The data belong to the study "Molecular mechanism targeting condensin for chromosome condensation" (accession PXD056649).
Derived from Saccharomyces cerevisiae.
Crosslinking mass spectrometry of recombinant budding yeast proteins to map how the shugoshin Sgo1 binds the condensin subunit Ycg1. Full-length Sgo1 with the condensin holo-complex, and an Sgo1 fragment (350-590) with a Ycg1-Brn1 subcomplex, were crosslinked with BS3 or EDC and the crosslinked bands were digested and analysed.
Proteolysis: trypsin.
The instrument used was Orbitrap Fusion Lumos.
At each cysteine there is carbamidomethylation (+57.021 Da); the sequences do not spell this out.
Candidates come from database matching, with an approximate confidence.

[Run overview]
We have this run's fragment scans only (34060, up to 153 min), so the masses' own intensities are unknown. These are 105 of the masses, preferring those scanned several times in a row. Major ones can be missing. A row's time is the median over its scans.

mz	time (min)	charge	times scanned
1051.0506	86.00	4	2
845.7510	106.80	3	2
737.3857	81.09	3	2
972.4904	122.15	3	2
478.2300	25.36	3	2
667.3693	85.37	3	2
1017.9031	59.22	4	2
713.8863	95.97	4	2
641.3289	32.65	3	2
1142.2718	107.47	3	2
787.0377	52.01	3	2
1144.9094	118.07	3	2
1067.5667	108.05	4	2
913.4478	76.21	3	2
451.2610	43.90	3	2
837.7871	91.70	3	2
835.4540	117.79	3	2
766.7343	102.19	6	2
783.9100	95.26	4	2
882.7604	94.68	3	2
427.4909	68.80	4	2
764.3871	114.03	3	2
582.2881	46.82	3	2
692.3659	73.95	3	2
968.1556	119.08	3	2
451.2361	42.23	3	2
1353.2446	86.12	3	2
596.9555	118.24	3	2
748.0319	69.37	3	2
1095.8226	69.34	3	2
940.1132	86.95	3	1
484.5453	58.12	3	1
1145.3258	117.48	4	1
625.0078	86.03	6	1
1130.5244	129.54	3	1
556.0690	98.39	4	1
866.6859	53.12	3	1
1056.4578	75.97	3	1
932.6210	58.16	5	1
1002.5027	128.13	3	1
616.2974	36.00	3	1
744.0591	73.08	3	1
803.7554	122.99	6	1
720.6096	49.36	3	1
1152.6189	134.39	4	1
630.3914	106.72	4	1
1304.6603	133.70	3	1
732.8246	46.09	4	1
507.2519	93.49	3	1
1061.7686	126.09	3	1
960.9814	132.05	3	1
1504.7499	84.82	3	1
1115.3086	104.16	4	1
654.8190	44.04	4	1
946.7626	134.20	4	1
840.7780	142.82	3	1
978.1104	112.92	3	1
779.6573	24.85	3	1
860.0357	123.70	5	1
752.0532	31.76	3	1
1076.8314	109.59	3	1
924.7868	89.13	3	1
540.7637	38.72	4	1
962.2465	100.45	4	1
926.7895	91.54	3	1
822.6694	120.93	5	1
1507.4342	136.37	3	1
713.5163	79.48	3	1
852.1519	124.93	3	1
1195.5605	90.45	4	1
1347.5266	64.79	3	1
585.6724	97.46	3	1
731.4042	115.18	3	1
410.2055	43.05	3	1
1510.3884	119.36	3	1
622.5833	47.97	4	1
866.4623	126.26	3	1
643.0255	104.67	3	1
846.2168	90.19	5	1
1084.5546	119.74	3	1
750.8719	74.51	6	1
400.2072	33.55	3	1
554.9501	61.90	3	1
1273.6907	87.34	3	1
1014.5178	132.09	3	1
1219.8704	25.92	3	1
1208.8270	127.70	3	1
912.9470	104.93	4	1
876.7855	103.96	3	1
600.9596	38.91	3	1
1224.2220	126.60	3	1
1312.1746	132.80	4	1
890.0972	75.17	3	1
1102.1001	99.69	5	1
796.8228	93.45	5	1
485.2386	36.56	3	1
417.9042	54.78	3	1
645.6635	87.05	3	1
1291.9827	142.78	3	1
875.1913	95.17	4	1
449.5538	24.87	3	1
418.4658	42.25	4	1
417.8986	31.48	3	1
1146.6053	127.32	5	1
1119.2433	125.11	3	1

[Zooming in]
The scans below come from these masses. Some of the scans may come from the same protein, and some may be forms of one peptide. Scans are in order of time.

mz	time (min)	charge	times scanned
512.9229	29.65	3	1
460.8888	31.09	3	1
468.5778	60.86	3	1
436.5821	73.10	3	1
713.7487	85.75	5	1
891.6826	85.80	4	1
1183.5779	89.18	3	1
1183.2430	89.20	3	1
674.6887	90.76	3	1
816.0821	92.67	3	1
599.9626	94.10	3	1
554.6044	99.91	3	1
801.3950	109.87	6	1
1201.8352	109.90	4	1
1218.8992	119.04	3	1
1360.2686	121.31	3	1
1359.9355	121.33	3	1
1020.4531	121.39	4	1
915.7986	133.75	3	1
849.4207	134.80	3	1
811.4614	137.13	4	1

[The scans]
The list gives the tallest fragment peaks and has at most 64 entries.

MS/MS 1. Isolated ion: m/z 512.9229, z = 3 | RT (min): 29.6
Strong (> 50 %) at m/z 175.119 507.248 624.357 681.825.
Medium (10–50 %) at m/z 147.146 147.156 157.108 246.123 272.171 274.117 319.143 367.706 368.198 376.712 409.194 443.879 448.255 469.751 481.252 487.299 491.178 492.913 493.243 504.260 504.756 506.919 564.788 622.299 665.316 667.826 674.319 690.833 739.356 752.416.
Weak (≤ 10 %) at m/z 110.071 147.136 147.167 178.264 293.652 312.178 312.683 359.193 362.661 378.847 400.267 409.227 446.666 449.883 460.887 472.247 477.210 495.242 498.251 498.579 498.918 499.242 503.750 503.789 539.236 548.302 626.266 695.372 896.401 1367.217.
Matched peaks: 175.119 -> y1 +R; 312.178 -> y2 +H; 409.227 -> y3 +P; 564.788 -> y9^2; 622.299 -> y10^2 +D; 690.833 -> y11^2 +H; 460.887 -> y11^3; 409.194 -> b3 +RHD; 319.143 -> b5^2 +NN; 362.661 -> b6^2 +S; 681.825 -> b11^2; 157.108 -> y1-H2O; 548.302 -> y4-NH3; 695.372 -> y5-NH3; 506.919 -> precursor-H2O^3; 507.248 -> precursor-NH3^3; 110.071 -> immonium H
Potential peptides:
#1 RHDNNSTFRPHR (confidence 0.99)

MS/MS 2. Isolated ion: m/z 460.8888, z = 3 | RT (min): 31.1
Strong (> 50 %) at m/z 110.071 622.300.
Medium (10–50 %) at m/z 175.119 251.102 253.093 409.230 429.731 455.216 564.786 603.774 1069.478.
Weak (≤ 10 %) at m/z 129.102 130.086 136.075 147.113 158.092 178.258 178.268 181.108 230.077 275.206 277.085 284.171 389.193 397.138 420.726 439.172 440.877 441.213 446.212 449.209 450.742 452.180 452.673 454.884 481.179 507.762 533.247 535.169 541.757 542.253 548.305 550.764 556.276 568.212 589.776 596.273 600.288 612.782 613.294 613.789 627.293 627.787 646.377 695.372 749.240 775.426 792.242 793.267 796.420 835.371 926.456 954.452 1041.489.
Relative to scan 1, the neutral mass is about 156.10 Da lighter. The peaks in common include scan 1's y1, y3, y9^2 and y10^2. Shifted by that mass, divided by the ion's charge: scan 1's b3 to 253.093 (b2 here), b11^2 to 603.774 (b10^2 here).
Matched peaks: 175.119 -> y1 +R; 409.230 -> y3 +PH; 450.742 -> y7^2; 507.762 -> y8^2 +N; 564.786 -> y9^2 +N; 622.300 -> y10^2 +D; 253.093 -> b2 +HD; 481.179 -> b4 +NN; 568.212 -> b5 +S; 1069.478 -> b9; 603.774 -> b10^2 +H; 158.092 -> y1-NH3; 548.305 -> y4-NH3; 695.372 -> y5-NH3; 796.420 -> y6-NH3; 556.276 -> y9-NH3^2; 613.294 -> y10-H2O^2; 613.789 -> y10-NH3^2; 1041.489 -> a9; 454.884 -> precursor-H2O^3; 455.216 -> precursor-NH3^3; 230.077 -> DN internal; 110.071 -> immonium H
Potential peptides:
#1 HDNNSTFRPHR (confidence 0.99)

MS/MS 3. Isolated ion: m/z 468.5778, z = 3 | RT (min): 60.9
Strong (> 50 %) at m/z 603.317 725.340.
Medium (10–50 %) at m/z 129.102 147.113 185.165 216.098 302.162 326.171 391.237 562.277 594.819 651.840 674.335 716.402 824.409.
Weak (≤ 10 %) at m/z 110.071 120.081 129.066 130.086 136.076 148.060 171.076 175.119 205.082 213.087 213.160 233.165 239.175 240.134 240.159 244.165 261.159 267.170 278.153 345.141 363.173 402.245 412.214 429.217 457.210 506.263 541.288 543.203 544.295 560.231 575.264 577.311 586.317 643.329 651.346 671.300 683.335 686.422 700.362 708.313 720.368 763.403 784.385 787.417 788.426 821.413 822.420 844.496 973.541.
Matched peaks: 147.113 -> y1 +K; 278.153 -> y2 +M; 391.237 -> y3 +L; 506.263 -> y4 +D; 603.317 -> y5 +P; 302.162 -> y5^2; 716.402 -> y6 +I; 844.496 -> y7 +K; 973.541 -> y8 +E; 544.295 -> y9^2 +N; 594.819 -> y10^2 +T; 651.840 -> y11^2 +N; 216.098 -> b2 +TN; 560.231 -> b5 +TNE; 129.102 -> y1-H2O; 130.086 -> y1-NH3; 643.329 -> y11-NH3^2; 543.203 -> b5-NH3; 671.300 -> b6-NH3; 784.385 -> b7-NH3; 326.171 -> IPD internal; 345.141 -> TNE internal; 457.210 -> PDLM internal
Potential peptides:
#1 TNTNEKIPDLMK (confidence 0.99)

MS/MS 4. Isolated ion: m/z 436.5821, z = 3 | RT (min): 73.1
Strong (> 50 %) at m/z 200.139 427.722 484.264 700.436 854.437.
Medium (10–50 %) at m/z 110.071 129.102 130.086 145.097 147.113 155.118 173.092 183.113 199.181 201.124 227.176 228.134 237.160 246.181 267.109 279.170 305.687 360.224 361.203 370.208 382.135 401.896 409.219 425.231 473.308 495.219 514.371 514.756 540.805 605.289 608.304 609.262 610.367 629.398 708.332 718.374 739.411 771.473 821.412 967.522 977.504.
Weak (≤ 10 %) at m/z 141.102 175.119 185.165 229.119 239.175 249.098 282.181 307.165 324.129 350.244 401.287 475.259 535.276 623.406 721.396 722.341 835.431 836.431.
Matched peaks: 147.113 -> y1 +K; 246.181 -> y2 +V; 360.224 -> y3 +N; 473.308 -> y4 +L; 237.160 -> y4^2; 610.367 -> y5 +H; 305.687 -> y5^2; 739.411 -> y6 +E; 370.208 -> y6^2; 854.437 -> y7 +D; 427.722 -> y7^2; 967.522 -> y8 +L; 484.264 -> y8^2; 540.805 -> y9^2 +L; 228.134 -> b2 +NL; 835.431 -> b7; 129.102 -> y1-H2O; 130.086 -> y1-NH3; 721.396 -> y6-H2O; 361.203 -> y6-H2O^2; 836.431 -> y7-H2O; 475.259 -> y8-H2O^2; 200.139 -> a2; 199.181 -> LL-CO internal; 201.124 -> LD-CO internal; 227.176 -> LL internal; 229.119 -> LD internal; 249.098 -> EH-H2O internal; 267.109 -> EH internal; 382.135 -> DEH internal; 495.219 -> LDEH internal; 110.071 -> immonium H
Potential peptides:
#1 NLLLDEHLNVK (confidence 0.99)

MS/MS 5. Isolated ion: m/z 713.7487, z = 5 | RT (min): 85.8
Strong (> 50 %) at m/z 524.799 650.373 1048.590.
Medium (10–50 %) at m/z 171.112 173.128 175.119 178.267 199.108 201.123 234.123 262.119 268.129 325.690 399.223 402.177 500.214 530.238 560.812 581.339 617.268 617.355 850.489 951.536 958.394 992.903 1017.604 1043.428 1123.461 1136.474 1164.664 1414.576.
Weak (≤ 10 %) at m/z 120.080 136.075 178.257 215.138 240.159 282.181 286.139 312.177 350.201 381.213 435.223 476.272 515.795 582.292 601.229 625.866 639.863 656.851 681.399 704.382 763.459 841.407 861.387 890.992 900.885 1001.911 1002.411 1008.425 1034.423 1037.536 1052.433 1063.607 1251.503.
Matched peaks: 175.119 -> y1 +R; 312.177 -> y2 +H; 650.373 -> y5 +PQI; 325.690 -> y5^2; 763.459 -> y6 +L; 850.489 -> y7 +S; 951.536 -> y8 +T; 476.272 -> y8^2; 1048.590 -> y9 +P; 524.799 -> y9^2; 350.201 -> y9^3; 581.339 -> y10^2 +L; 681.399 -> y12^2 +SI; 402.177 -> b3 +TYH; 530.238 -> b4 +Q; 617.268 -> b5 +S; 861.387 -> b7 +PF; 1008.425 -> b8 +M(ox); 1123.461 -> b9 +D; 1251.503 -> b10 +Q; 1414.576 -> b11 +Y; 900.885 -> b14^2 +KEE; 958.394 -> b15^2 +D; 1001.911 -> b16^2 +S; 1052.433 -> b17^2 +T; 515.795 -> y9-H2O^2; 992.903 -> b16-H2O^2; 1043.428 -> b17-H2O^2; 1136.474 -> b19-H2O^2; 171.112 -> PT-CO internal; 173.128 -> TV-CO internal; 199.108 -> PT internal; 201.123 -> TV internal; 268.129 -> PTS-H2O internal; 286.139 -> PTS internal; 399.223 -> LPTS internal; 120.080 -> immonium F; 136.075 -> immonium Y; 1002.411 -> b16^2 M+1
Potential peptides:
#1 TYHQSPFM(ox)DQYKEEDSTVSILPTSLPQIHR via the M+1 peak (confidence 0.99)

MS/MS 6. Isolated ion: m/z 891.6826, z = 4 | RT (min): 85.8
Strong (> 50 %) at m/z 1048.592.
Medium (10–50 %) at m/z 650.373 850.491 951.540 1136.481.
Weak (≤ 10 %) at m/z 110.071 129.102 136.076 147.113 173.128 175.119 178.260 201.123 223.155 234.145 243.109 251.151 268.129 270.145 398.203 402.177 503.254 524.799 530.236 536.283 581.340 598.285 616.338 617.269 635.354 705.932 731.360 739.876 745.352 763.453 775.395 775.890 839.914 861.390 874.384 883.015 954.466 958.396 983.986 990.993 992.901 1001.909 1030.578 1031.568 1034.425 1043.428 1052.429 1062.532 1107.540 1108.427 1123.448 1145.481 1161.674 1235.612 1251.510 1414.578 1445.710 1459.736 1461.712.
Matched peaks: 175.119 -> y1 +R; 650.373 -> y5; 763.453 -> y6 +L; 850.491 -> y7 +S; 951.540 -> y8 +T; 1048.592 -> y9 +P; 524.799 -> y9^2; 1161.674 -> y10 +L; 581.340 -> y10^2; 402.177 -> b3 +TYH; 530.236 -> b4 +Q; 617.269 -> b5 +S; 861.390 -> b7 +PF; 1123.448 -> b9 +M(ox)D; 1251.510 -> b10 +Q; 1414.578 -> b11 +Y; 958.396 -> b15^2; 1001.909 -> b16^2 +S; 1052.429 -> b17^2 +T; 1145.481 -> b19^2 +VS; 1030.578 -> y9-H2O; 1031.568 -> y9-NH3; 992.901 -> b16-H2O^2; 1043.428 -> b17-H2O^2; 1136.481 -> b19-H2O^2; 173.128 -> TV-CO internal; 201.123 -> TV internal; 223.155 -> IH-CO internal; 251.151 -> IH internal; 110.071 -> immonium H; 136.076 -> immonium Y
Potential peptides:
#1 TYHQSPFM(ox)DQYKEEDSTVSILPTSLPQIHR (confidence 0.99)

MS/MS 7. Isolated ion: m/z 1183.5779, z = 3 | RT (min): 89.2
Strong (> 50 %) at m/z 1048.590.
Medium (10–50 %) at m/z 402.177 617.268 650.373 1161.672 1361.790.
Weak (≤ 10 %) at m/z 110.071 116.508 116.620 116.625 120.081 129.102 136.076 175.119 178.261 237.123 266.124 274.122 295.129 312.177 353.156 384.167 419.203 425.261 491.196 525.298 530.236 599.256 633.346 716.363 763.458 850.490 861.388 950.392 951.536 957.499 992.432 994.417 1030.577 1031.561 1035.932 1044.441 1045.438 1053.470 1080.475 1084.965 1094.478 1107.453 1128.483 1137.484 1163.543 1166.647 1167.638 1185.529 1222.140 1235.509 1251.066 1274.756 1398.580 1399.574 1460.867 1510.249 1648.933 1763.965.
Matched peaks: 175.119 -> y1 +R; 312.177 -> y2 +H; 425.261 -> y3 +I; 650.373 -> y5 +PQ; 763.458 -> y6 +L; 850.490 -> y7 +S; 951.536 -> y8 +T; 1048.590 -> y9 +P; 1161.672 -> y10 +L; 1274.756 -> y11 +I; 1361.790 -> y12 +S; 1460.867 -> y13 +V; 1648.933 -> y15 +ST; 1763.965 -> y16 +D; 402.177 -> b3 +TYH; 530.236 -> b4 +Q; 617.268 -> b5 +S; 861.388 -> b7 +PF; 992.432 -> b8 +M; 1107.453 -> b9 +D; 1235.509 -> b10 +Q; 1398.580 -> b11 +Y; 950.392 -> b15^2; 1044.441 -> b17^2 +ST; 1137.484 -> b19^2 +VS; 633.346 -> y5-NH3; 1030.577 -> y9-H2O; 1031.561 -> y9-NH3; 384.167 -> b3-H2O; 599.256 -> b5-H2O; 1035.932 -> b17-NH3^2; 1084.965 -> b18-H2O^2; 1128.483 -> b19-H2O^2; 237.123 -> a2; 266.124 -> HQ internal; 353.156 -> HQS internal; 491.196 -> PFMD internal; 110.071 -> immonium H; 120.081 -> immonium F; 136.076 -> immonium Y; 1399.574 -> b11 M+1
Potential peptides:
#1 TYHQSPFMDQYKEEDSTVSILPTSLPQIHR via the M+1 peak (confidence 0.99)

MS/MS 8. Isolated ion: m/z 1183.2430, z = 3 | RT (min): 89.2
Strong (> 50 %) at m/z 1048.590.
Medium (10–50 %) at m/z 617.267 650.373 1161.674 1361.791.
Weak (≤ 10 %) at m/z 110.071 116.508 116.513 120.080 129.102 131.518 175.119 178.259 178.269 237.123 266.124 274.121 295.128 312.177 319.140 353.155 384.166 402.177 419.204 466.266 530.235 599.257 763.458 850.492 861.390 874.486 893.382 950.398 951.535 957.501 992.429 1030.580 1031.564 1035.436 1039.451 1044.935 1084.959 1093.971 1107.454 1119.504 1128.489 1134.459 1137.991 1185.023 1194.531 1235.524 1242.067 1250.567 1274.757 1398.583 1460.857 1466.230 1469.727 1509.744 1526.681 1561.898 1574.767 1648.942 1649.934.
Compared with scan 6, this peptide measures about 15.99 Da lighter. Shared peaks include that scan's b7, y1, y5, y6, y7, y8, y9 and y10. Moved by the same mass, divided by the ion's charge: that scan's b9 to 1107.454, b10 to 1235.524, b11 to 1398.583, b15^2 to 950.398.
Matched peaks: 175.119 -> y1 +R; 312.177 -> y2 +H; 650.373 -> y5 +PQI; 763.458 -> y6 +L; 850.492 -> y7 +S; 951.535 -> y8 +T; 1048.590 -> y9 +P; 1161.674 -> y10 +L; 1274.757 -> y11 +I; 1361.791 -> y12 +S; 1460.857 -> y13 +V; 1561.898 -> y14 +T; 1648.942 -> y15 +S; 1466.230 -> y25^2; 1509.744 -> y26^2 +S; 402.177 -> b3 +TYH; 530.235 -> b4 +Q; 617.267 -> b5 +S; 861.390 -> b7 +PF; 992.429 -> b8 +M; 1107.454 -> b9 +D; 1235.524 -> b10 +Q; 1398.583 -> b11 +Y; 1526.681 -> b12 +K; 950.398 -> b15^2 +EED; 1093.971 -> b18^2 +STV; 1250.567 -> b21^2 +SIL; 1030.580 -> y9-H2O; 1031.564 -> y9-NH3; 384.166 -> b3-H2O; 599.257 -> b5-H2O; 1035.436 -> b17-H2O^2; 1084.959 -> b18-H2O^2; 1128.489 -> b19-H2O^2; 1185.023 -> b20-H2O^2; 1242.067 -> b21-NH3^2; 237.123 -> a2; 266.124 -> HQ internal; 353.155 -> HQS internal; 110.071 -> immonium H; 120.080 -> immonium F; 1649.934 -> y15 M+1
Potential peptides:
#1 TYHQSPFMDQYKEEDSTVSILPTSLPQIHR (confidence 0.99)

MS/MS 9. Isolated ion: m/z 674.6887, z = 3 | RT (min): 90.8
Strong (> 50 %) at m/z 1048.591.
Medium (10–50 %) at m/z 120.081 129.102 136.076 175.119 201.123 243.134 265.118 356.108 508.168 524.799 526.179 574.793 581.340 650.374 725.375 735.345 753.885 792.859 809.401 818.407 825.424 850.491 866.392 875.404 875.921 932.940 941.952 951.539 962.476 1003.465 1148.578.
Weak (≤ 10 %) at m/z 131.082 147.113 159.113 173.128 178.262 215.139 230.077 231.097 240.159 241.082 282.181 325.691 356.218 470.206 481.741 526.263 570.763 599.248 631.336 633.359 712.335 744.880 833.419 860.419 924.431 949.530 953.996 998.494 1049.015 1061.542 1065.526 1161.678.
Relative to scan 8, this peptide measures about 1525.66 Da lighter. The peaks in common include scan 8's y1, y5, y7, y8, y9 and y10.
Matched peaks: 175.119 -> y1 +R; 650.374 -> y5; 325.691 -> y5^2; 850.491 -> y7 +SL; 951.539 -> y8 +T; 1048.591 -> y9 +P; 524.799 -> y9^2; 1161.678 -> y10 +L; 581.340 -> y10^2; 241.082 -> b2-H2O; 356.108 -> b3-H2O; 231.097 -> a2
Potential peptides:
#1 EEDSTVSILPTSLPQIHR (confidence 0.90)

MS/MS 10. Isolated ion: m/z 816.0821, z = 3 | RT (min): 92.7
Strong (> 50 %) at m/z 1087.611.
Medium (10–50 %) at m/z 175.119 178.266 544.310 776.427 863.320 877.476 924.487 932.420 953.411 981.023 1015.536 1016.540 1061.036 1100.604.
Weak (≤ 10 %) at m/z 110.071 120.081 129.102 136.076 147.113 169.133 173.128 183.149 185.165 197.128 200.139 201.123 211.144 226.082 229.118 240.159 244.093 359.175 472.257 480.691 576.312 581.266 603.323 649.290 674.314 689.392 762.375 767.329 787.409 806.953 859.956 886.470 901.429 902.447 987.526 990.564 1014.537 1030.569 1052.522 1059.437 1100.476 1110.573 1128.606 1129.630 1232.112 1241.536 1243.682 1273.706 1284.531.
Matched peaks: 175.119 -> y1 +R; 576.312 -> y5; 689.392 -> y6 +I; 776.427 -> y7 +S; 877.476 -> y8 +T; 990.564 -> y9 +L; 1087.611 -> y10 +P; 544.310 -> y10^2; 1273.706 -> y12 +SV; 863.320 -> b7; 480.691 -> b8^2 +P; 1059.437 -> b9 +V; 1241.536 -> b11-H2O
Potential peptides:
#1 SDKCNEEPVLSVPLTSITNVSR via the M+1 peak (confidence 0.99)

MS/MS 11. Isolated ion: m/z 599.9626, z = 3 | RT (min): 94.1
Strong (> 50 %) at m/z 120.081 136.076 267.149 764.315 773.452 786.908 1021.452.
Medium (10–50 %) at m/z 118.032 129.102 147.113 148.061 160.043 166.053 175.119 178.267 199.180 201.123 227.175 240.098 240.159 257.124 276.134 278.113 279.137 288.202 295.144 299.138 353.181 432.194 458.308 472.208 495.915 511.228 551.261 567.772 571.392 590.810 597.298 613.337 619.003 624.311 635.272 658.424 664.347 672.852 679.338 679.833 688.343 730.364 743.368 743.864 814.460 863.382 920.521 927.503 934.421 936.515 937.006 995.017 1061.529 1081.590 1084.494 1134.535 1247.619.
Matched peaks: 175.119 -> y1 +R; 472.208 -> y3 +CH; 635.272 -> y4 +Y; 764.315 -> y5 +E; 863.382 -> y6 +V; 432.194 -> y6^2; 934.421 -> y7 +A; 1021.452 -> y8 +S; 511.228 -> y8^2; 1134.535 -> y9 +I; 567.772 -> y9^2; 1247.619 -> y10 +I; 624.311 -> y10^2; 688.343 -> y11^2 +Q; 295.144 -> b2 +FF; 551.261 -> b4 +QQ; 664.347 -> b5 +I; 679.338 -> y11-H2O^2; 679.833 -> y11-NH3^2; 743.368 -> y12-H2O^2; 743.864 -> y12-NH3^2; 267.149 -> a2; 199.180 -> II-CO internal; 201.123 -> IS internal; 227.175 -> II internal; 257.124 -> QQ internal; 276.134 -> FQ internal; 120.081 -> immonium F; 136.076 -> immonium Y
Potential peptides:
#1 FFQQIISAVEYCHR (confidence 0.99)

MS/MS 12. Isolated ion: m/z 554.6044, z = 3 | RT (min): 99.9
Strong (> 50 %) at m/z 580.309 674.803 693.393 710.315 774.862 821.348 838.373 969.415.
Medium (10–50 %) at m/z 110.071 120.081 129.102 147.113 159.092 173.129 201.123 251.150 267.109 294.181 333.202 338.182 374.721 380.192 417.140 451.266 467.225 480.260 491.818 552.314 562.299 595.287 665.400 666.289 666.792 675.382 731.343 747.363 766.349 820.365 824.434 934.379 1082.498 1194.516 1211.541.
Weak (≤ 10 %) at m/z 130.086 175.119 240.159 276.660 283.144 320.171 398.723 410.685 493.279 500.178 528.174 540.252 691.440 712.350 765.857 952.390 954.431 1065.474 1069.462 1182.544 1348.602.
Matched peaks: 147.113 -> y1 +K; 294.181 -> y2 +F; 480.260 -> y3 +W; 595.287 -> y4 +D; 710.315 -> y5 +D; 838.373 -> y6 +Q; 969.415 -> y7 +M; 1082.498 -> y8 +I; 1211.541 -> y9 +E; 1348.602 -> y10 +H; 674.803 -> y10^2; 731.343 -> y11^2 +I; 774.862 -> y12^2 +S; 201.123 -> b2 +IS; 451.266 -> b4 +IH; 580.309 -> b5 +E; 693.393 -> b6 +I; 824.434 -> b7 +M; 1182.544 -> b10 +QDD; 129.102 -> y1-H2O; 130.086 -> y1-NH3; 820.365 -> y6-H2O; 821.348 -> y6-NH3; 410.685 -> y6-H2O^2; 952.390 -> y7-NH3; 1065.474 -> y8-NH3; 1194.516 -> y9-NH3; 666.289 -> y10-NH3^2; 765.857 -> y12-H2O^2; 766.349 -> y12-NH3^2; 562.299 -> b5-H2O; 675.382 -> b6-H2O; 173.129 -> a2; 552.314 -> a5; 665.400 -> a6; 251.150 -> IH internal; 267.109 -> HE internal; 320.171 -> SIH-H2O internal; 338.182 -> SIH internal; 380.192 -> IHE internal; 417.140 -> DDW internal; 467.225 -> SIHE internal; 493.279 -> IHEI internal; 110.071 -> immonium H; 120.081 -> immonium F; 159.092 -> immonium W; 666.792 -> y10-NH3^2 M+1
Potential peptides:
#1 ISIHEIMQDDWFK (confidence 0.99)

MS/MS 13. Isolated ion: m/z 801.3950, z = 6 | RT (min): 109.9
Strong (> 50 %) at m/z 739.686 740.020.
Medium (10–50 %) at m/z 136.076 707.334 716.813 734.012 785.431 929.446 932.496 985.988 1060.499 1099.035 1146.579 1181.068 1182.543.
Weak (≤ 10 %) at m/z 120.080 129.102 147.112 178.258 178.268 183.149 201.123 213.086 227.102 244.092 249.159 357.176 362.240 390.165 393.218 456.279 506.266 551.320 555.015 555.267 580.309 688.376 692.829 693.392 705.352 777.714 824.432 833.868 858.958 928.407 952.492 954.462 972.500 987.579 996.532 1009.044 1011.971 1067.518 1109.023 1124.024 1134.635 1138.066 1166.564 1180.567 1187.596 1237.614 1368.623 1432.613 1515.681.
Matched peaks: 147.112 -> y1 +K; 362.240 -> y3 +SK; 705.352 -> y6 +NND; 1432.613 -> y12; 716.813 -> y12^2; 833.868 -> y14^2 +PH; 954.462 -> y16^2 +LK; 1011.971 -> y17^2 +D; 1060.499 -> y18^2 +P; 707.334 -> y18^3; 1109.023 -> y19^2 +P; 739.686 -> y19^3; 201.123 -> b2 +IS; 580.309 -> b5 +IHE; 693.392 -> b6 +I; 824.432 -> b7 +M; 952.492 -> b8 +Q; 1067.518 -> b9 +D; 1182.543 -> b10 +D; 1368.623 -> b11 +W; 1515.681 -> b12 +F; 929.446 -> b15^2 +KVD; 985.988 -> b16^2 +L; 1099.035 -> b18^2 +PE; 1180.567 -> b19^2 +Y; 129.102 -> y1-H2O; 213.086 -> PD internal; 227.102 -> PE internal; 244.092 -> QD internal; 390.165 -> PEY internal; 456.279 -> KVDL internal; 551.320 -> PPDLK internal; 688.376 -> PDLKPH internal; 120.080 -> immonium F; 136.076 -> immonium Y; 740.020 -> y19^3 M+1; 1181.068 -> b19^2 M+1
Potential peptides:
#1 ISIHEIMQDDWFKVDLPEYLLPPDLKPHPEEENENNDSKK via the M+1 peak (confidence 0.99)

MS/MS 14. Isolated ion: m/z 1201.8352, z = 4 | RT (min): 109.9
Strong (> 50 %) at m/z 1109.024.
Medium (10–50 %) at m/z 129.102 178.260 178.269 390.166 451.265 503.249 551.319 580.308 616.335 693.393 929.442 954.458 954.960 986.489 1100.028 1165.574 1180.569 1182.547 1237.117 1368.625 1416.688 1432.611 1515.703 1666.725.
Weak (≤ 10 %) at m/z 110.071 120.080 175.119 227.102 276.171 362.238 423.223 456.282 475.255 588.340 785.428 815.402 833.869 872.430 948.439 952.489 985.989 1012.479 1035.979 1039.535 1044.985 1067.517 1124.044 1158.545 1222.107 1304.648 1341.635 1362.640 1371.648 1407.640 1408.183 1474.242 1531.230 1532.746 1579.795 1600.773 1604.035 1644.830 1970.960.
Matched peaks: 362.238 -> y3 +SKK; 948.439 -> y8; 1432.611 -> y12; 1666.725 -> y14 +PH; 833.869 -> y14^2; 954.458 -> y16^2 +LK; 1109.024 -> y19^2 +PPD; 1165.574 -> y20^2 +L; 1222.107 -> y21^2 +L; 1416.688 -> y24^2 +PEY; 451.265 -> b4; 580.308 -> b5 +E; 693.393 -> b6 +I; 952.489 -> b8 +MQ; 1067.517 -> b9 +D; 1182.547 -> b10 +D; 1368.625 -> b11 +W; 1515.703 -> b12 +F; 929.442 -> b15^2 +KVD; 1970.960 -> b16 +L; 985.989 -> b16^2; 1180.569 -> b19^2 +PEY; 1237.117 -> b20^2 +L; 129.102 -> y1-H2O; 1100.028 -> y19-H2O^2; 1408.183 -> y24-NH3^2; 227.102 -> PE internal; 276.171 -> FK internal; 390.166 -> PEY internal; 423.223 -> LPPD internal; 456.282 -> KVDL internal; 503.249 -> LPEY internal; 551.319 -> PPDLK internal; 616.335 -> PEYLL internal; 110.071 -> immonium H; 120.080 -> immonium F; 954.960 -> y16^2 M+1; 986.489 -> b16^2 M+1
Potential peptides:
#1 ISIHEIMQDDWFKVDLPEYLLPPDLKPHPEEENENNDSKK via the M+2 peak (confidence 0.90)

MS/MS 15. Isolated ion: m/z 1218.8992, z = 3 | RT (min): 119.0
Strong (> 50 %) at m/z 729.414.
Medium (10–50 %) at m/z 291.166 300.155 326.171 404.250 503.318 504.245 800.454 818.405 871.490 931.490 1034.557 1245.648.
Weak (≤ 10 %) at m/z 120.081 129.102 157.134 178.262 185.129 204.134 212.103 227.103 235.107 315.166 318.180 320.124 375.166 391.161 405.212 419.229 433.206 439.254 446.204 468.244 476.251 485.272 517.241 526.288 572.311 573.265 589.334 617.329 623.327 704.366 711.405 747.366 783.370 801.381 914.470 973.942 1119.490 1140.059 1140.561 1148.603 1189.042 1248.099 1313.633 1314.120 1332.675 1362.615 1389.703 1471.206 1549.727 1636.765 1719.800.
Matched peaks: 204.134 -> y2 +GK; 291.166 -> y3 +S; 404.250 -> y4 +I; 503.318 -> y5 +V; 729.414 -> y7 +PE; 800.454 -> y8 +A; 871.490 -> y9 +A; 1034.557 -> y10 +Y; 1148.603 -> y11 +N; 1245.648 -> y12 +P; 623.327 -> y12^2; 1332.675 -> y13 +S; 1389.703 -> y14 +G; 1549.727 -> y15 +C; 1636.765 -> y16 +S; 1189.042 -> y22^2; 1362.615 -> y25^2 +MTD; 185.129 -> b2 +IA; 300.155 -> b3 +D; 504.245 -> b5 +FG; 617.329 -> b6 +L; 704.366 -> b7 +S; 818.405 -> b8 +N; 931.490 -> b9 +I; 129.102 -> y1-H2O; 711.405 -> y7-H2O; 1719.800 -> y17-H3PO4; 1140.059 -> y22-H3PO4^2; 1248.099 -> y24-H3PO4^2; 801.381 -> b8-NH3; 914.470 -> b9-NH3; 157.134 -> a2; 476.251 -> a5; 589.334 -> a6; 212.103 -> PN internal; 227.103 -> PE internal; 235.107 -> YA internal; 315.166 -> LSN internal; 318.180 -> FGL internal; 320.124 -> DFG internal; 326.171 -> PEV internal; 375.166 -> PNY internal; 391.161 -> ADFG internal; 405.212 -> FGLS internal; 433.206 -> DFGL internal; 439.254 -> PEVI internal; 446.204 -> SNIM internal; 517.241 -> PNYAA internal; 526.288 -> PEVIS internal; 120.081 -> immonium F; 1140.561 -> y22-H3PO4^2 M+1
Potential peptides:
#1 IADFGLSNIMTDGNFLKT(ph)SCGSPNYAAPEVISGK (confidence 0.70)
#2 IADFGLSNIMTDGNFLKTS(ph)CGSPNYAAPEVISGK (confidence 0.20)
The site of the modification is ambiguous.

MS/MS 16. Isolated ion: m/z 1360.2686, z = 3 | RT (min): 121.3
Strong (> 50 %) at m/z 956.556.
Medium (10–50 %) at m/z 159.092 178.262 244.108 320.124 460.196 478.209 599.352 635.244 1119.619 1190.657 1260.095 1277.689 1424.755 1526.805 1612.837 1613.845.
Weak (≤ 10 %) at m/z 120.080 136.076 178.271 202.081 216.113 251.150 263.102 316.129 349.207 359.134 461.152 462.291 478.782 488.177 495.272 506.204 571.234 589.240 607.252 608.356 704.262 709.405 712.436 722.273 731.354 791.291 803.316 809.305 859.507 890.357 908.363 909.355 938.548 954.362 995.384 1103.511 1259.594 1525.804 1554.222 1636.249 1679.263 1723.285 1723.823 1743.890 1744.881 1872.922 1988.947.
Matched peaks: 349.207 -> y3 +TTK; 462.291 -> y4 +L; 599.352 -> y5 +H; 712.436 -> y6 +L; 859.507 -> y7 +F; 956.556 -> y8 +P; 478.782 -> y8^2; 1119.619 -> y9 +Y; 1190.657 -> y10 +A; 1277.689 -> y11 +S; 1424.755 -> y12 +F; 1525.804 -> y13 +T; 1612.837 -> y14 +S; 1743.890 -> y15 +M; 1872.922 -> y16 +E; 1259.594 -> y22^2; 263.102 -> b2 +FD; 320.124 -> b3 +G; 506.204 -> b4 +W; 635.244 -> b5 +E; 722.273 -> b6 +S; 809.305 -> b7 +S; 938.548 -> y8-H2O; 704.262 -> b6-H2O; 791.291 -> b7-H2O; 954.362 -> b8-H2O; 478.209 -> a4; 607.252 -> a5; 202.081 -> SN internal; 216.113 -> GW-CO internal; 244.108 -> GW internal; 251.150 -> LH internal; 316.129 -> WE internal; 359.134 -> DGW internal; 461.152 -> SEDE internal; 488.177 -> DGWE internal; 495.272 -> PFLH internal; 608.356 -> PFLHL internal; 709.405 -> PFLHLT internal; 120.080 -> immonium F; 136.076 -> immonium Y; 159.092 -> immonium W; 1260.095 -> y22^2 M+1; 1526.805 -> y13 M+1; 1613.845 -> y14 M+1; 1744.881 -> y15 M+1
Potential peptides:
#1 FDGWESSYGDDTTVSNISEDEMSTFSAYPFLHLTTK via the M+1 peak (confidence 0.95)

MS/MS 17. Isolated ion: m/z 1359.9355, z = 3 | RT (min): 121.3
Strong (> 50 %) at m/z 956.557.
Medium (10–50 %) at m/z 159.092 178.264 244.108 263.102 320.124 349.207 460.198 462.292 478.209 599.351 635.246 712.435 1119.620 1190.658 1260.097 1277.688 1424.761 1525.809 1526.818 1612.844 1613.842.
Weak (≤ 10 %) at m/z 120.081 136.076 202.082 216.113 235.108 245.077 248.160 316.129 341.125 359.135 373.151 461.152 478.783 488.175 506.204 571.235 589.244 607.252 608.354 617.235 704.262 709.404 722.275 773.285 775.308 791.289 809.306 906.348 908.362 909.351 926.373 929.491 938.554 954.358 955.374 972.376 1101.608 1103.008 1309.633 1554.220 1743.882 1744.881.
Matched peaks: 248.160 -> y2 +TK; 349.207 -> y3 +T; 462.292 -> y4 +L; 599.351 -> y5 +H; 712.435 -> y6 +L; 956.557 -> y8 +PF; 478.783 -> y8^2; 1119.620 -> y9 +Y; 1190.658 -> y10 +A; 1277.688 -> y11 +S; 1424.761 -> y12 +F; 1525.809 -> y13 +T; 1612.844 -> y14 +S; 1743.882 -> y15 +M; 263.102 -> b2 +FD; 320.124 -> b3 +G; 506.204 -> b4 +W; 635.246 -> b5 +E; 722.275 -> b6 +S; 809.306 -> b7 +S; 972.376 -> b8 +Y; 938.554 -> y8-H2O; 1101.608 -> y9-H2O; 617.235 -> b5-H2O; 704.262 -> b6-H2O; 954.358 -> b8-H2O; 235.108 -> a2; 478.209 -> a4; 607.252 -> a5; 202.082 -> SN internal; 216.113 -> GW-CO internal; 244.108 -> GW internal; 245.077 -> ED internal; 316.129 -> WE internal; 359.135 -> DGW internal; 373.151 -> GWE internal; 461.152 -> SEDE internal; 488.175 -> DGWE internal; 608.354 -> PFLHL internal; 709.404 -> PFLHLT internal; 120.081 -> immonium F; 136.076 -> immonium Y; 159.092 -> immonium W; 1526.818 -> y13 M+1; 1613.842 -> y14 M+1; 1744.881 -> y15 M+1
Potential peptides:
#1 FDGWESSYGDDTTVSNISEDEMSTFSAYPFLHLTTK (confidence 0.99)

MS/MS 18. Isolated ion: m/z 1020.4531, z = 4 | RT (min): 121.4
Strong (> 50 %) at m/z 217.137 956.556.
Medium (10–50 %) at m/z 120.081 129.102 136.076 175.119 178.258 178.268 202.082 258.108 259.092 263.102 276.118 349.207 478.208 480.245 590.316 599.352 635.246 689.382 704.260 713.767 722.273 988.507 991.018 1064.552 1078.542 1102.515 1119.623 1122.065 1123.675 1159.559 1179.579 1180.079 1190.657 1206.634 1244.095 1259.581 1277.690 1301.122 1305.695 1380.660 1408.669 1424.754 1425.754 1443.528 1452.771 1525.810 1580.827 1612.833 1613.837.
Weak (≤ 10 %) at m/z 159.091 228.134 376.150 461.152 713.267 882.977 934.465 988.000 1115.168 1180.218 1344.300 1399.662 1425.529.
Matched peaks: 349.207 -> y3 +TTK; 599.352 -> y5 +HL; 956.556 -> y8 +PFL; 1119.623 -> y9 +Y; 1190.657 -> y10 +A; 1277.690 -> y11 +S; 1424.754 -> y12 +F; 1525.810 -> y13 +T; 1612.833 -> y14 +S; 1102.515 -> y19^2; 1259.581 -> y22^2 +SNI; 263.102 -> b2 +FD; 635.246 -> b5 +GWE; 722.273 -> b6 +S; 129.102 -> y1-H2O; 704.260 -> b6-H2O; 1443.528 -> b13-H2O; 461.152 -> SEDE internal; 120.081 -> immonium F; 136.076 -> immonium Y; 159.091 -> immonium W; 1425.754 -> y12 M+1; 1613.837 -> y14 M+1
Potential peptides:
#1 FDGWESSYGDDTTVSNISEDEMSTFSAYPFLHLTTK via the M+1 peak (confidence 0.90)

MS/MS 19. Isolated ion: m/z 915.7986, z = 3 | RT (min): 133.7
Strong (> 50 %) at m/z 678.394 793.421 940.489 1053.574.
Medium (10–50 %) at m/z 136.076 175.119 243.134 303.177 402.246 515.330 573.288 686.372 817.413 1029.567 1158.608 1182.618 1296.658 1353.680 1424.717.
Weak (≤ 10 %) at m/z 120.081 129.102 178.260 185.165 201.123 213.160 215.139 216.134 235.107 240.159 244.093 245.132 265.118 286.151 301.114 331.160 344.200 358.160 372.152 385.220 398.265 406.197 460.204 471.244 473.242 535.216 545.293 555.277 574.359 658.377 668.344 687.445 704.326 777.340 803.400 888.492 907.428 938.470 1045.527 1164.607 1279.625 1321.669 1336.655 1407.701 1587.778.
Matched peaks: 175.119 -> y1 +R; 303.177 -> y2 +Q; 402.246 -> y3 +V; 515.330 -> y4 +I; 678.394 -> y5 +Y; 793.421 -> y6 +D; 940.489 -> y7 +F; 1053.574 -> y8 +L; 1182.618 -> y9 +E; 1296.658 -> y10 +N; 1353.680 -> y11 +G; 1424.717 -> y12 +A; 1587.778 -> y13 +Y; 216.134 -> b2 +SK; 331.160 -> b3 +D; 460.204 -> b4 +E; 573.288 -> b5 +I; 686.372 -> b6 +I; 817.413 -> b7 +M; 1029.567 -> b9 +VI; 1158.608 -> b10 +E; 1321.669 -> b11 +Y; 286.151 -> y2-NH3; 385.220 -> y3-NH3; 1164.607 -> y9-H2O; 1279.625 -> y10-NH3; 1336.655 -> y11-NH3; 668.344 -> y11-H2O^2; 1407.701 -> y12-NH3; 555.277 -> b5-H2O; 545.293 -> a5; 658.377 -> a6; 185.165 -> VI-CO internal; 213.160 -> VI internal; 215.139 -> EI-CO internal; 235.107 -> YA internal; 243.134 -> EI internal; 244.093 -> NE internal; 245.132 -> IM internal; 301.114 -> GNE internal; 344.200 -> IMV internal; 358.160 -> DEI internal; 372.152 -> AGNE internal; 406.197 -> IEY internal; 471.244 -> DEII internal; 473.242 -> MVIE internal; 120.081 -> immonium F; 136.076 -> immonium Y
Potential peptides:
#1 SKDEIIMVIEYAGNELFDYIVQR (confidence 0.99)

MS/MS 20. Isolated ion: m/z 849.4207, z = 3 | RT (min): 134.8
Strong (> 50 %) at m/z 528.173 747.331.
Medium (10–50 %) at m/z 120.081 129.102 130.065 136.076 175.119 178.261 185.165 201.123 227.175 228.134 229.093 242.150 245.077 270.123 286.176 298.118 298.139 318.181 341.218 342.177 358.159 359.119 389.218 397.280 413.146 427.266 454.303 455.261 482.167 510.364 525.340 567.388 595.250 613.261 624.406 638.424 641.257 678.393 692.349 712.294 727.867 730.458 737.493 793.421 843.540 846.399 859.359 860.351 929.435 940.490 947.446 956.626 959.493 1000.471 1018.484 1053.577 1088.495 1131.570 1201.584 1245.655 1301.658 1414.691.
Against scan 19, this peptide measures about 199.13 Da lighter. Recurring here: scan 19's y1, y5, y6, y7 and y8.
Matched peaks: 175.119 -> y1 +R; 678.393 -> y5; 793.421 -> y6 +D; 940.490 -> y7 +F; 1053.577 -> y8 +L; 245.077 -> b2 +DE; 358.159 -> b3 +I; 120.081 -> immonium F; 136.076 -> immonium Y
Potential peptides:
#1 DEIIM(ox)VIEYAGNELFDYIVQR (confidence 0.90)
Likely interfering peptide: VLQLLAVIMDNIGEIDESLFNLLILSLNKR, 4+, precursor 849.99. Ions: 341.218 -> b3; 454.303 -> b4; 567.388 -> b5; 638.424 -> b6; 730.458 -> y6; 737.493 -> b7; 843.540 -> y7; 956.626 -> y8

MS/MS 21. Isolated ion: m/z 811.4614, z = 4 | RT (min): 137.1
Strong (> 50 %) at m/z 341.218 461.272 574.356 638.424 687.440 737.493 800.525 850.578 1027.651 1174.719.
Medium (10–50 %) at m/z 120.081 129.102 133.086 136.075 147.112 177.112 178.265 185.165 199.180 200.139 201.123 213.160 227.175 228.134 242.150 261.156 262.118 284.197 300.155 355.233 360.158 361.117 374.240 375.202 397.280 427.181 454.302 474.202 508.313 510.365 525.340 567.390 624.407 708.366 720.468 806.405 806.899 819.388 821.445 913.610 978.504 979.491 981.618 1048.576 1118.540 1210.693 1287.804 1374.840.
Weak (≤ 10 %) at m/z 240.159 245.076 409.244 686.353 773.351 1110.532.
Matched peaks: 147.112 -> y1 +K; 261.156 -> y3 +GG; 409.244 -> y8^2; 227.175 -> b2 +II; 567.390 -> b5 +IQV; 638.424 -> b6 +A; 129.102 -> y1-H2O; 199.180 -> a2
Potential peptides:
#1 IIIQVALNDITHVVELLPESIDVLDKTGGK (confidence 0.60)
#2 something else (confidence 0.40)
Likely interfering peptide: VLQLLAVIMDNIGEIDESLFNLLILSLNK, 4+, precursor 810.96. Ions: 213.160 -> b2; 341.218 -> b3; 374.240 -> y3; 454.302 -> b4; 461.272 -> y4; 574.356 -> y5; 687.440 -> y6; 737.493 -> b7; 800.525 -> y7; 850.578 -> b8; 913.610 -> y8; 981.618 -> b9; 1027.651 -> y9; 1174.719 -> y10; 1210.693 -> b11; 1287.804 -> y11; 1374.840 -> y12

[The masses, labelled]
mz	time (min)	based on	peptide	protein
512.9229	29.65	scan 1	RHDNNSTFRPHR	SKM1
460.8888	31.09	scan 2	HDNNSTFRPHR	SKM1
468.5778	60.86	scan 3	TNTNEKIPDLMK	SNF1
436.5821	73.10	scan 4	NLLLDEHLNVK	SNF1
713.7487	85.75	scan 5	TYHQSPFM(ox)DQYKEEDSTVSILPTSLPQIHR via the M+1 peak	SNF1
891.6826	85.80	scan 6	TYHQSPFM(ox)DQYKEEDSTVSILPTSLPQIHR	SNF1
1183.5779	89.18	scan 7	TYHQSPFMDQYKEEDSTVSILPTSLPQIHR via the M+1 peak	SNF1
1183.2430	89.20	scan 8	TYHQSPFMDQYKEEDSTVSILPTSLPQIHR	SNF1
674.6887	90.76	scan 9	EEDSTVSILPTSLPQIHR	SNF1
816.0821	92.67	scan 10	SDKCNEEPVLSVPLTSITNVSR via the M+1 peak	SKM1
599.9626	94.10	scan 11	FFQQIISAVEYCHR	SNF1
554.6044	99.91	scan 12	ISIHEIMQDDWFK	SNF1
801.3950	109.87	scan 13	ISIHEIMQDDWFKVDLPEYLLPPDLKPHPEEENENNDSKK via the M+1 peak	SNF1
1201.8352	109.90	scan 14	ISIHEIMQDDWFKVDLPEYLLPPDLKPHPEEENENNDSKK via the M+2 peak	SNF1
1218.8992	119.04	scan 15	IADFGLSNIMTDGNFLKT(ph)SCGSPNYAAPEVISGK (site uncertain)	SNF1
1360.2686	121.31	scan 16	FDGWESSYGDDTTVSNISEDEMSTFSAYPFLHLTTK via the M+1 peak	SNF1
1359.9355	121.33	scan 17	FDGWESSYGDDTTVSNISEDEMSTFSAYPFLHLTTK	SNF1
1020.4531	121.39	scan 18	FDGWESSYGDDTTVSNISEDEMSTFSAYPFLHLTTK via the M+1 peak	SNF1
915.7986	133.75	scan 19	SKDEIIMVIEYAGNELFDYIVQR	SNF1
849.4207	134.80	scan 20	DEIIM(ox)VIEYAGNELFDYIVQR	SNF1
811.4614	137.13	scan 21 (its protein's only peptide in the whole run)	IIIQVALNDITHVVELLPESIDVLDKTGGK (uncertain)	VMA13, if the peptide is right (rests on one peptide)

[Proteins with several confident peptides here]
- Scans 1, 2 and 10: 3 peptides of Serine/threonine-protein kinase SKM1 (SKM1, Q12469). These scans cover residues 39-60 and 298-309 of its 655 residues.
- Scans 3, 4, 5, 6, 7, 8, 9, 11, 12, 13, 14, 15, 16, 17, 18, 19 and 20: 11 peptides of Carbon catabolite-derepressing protein kinase (SNF1, P06782). These scans cover residues 124-146, 157-170, 182-226, 295-334, 450-479, 556-567 and 586-621 of its 633 residues.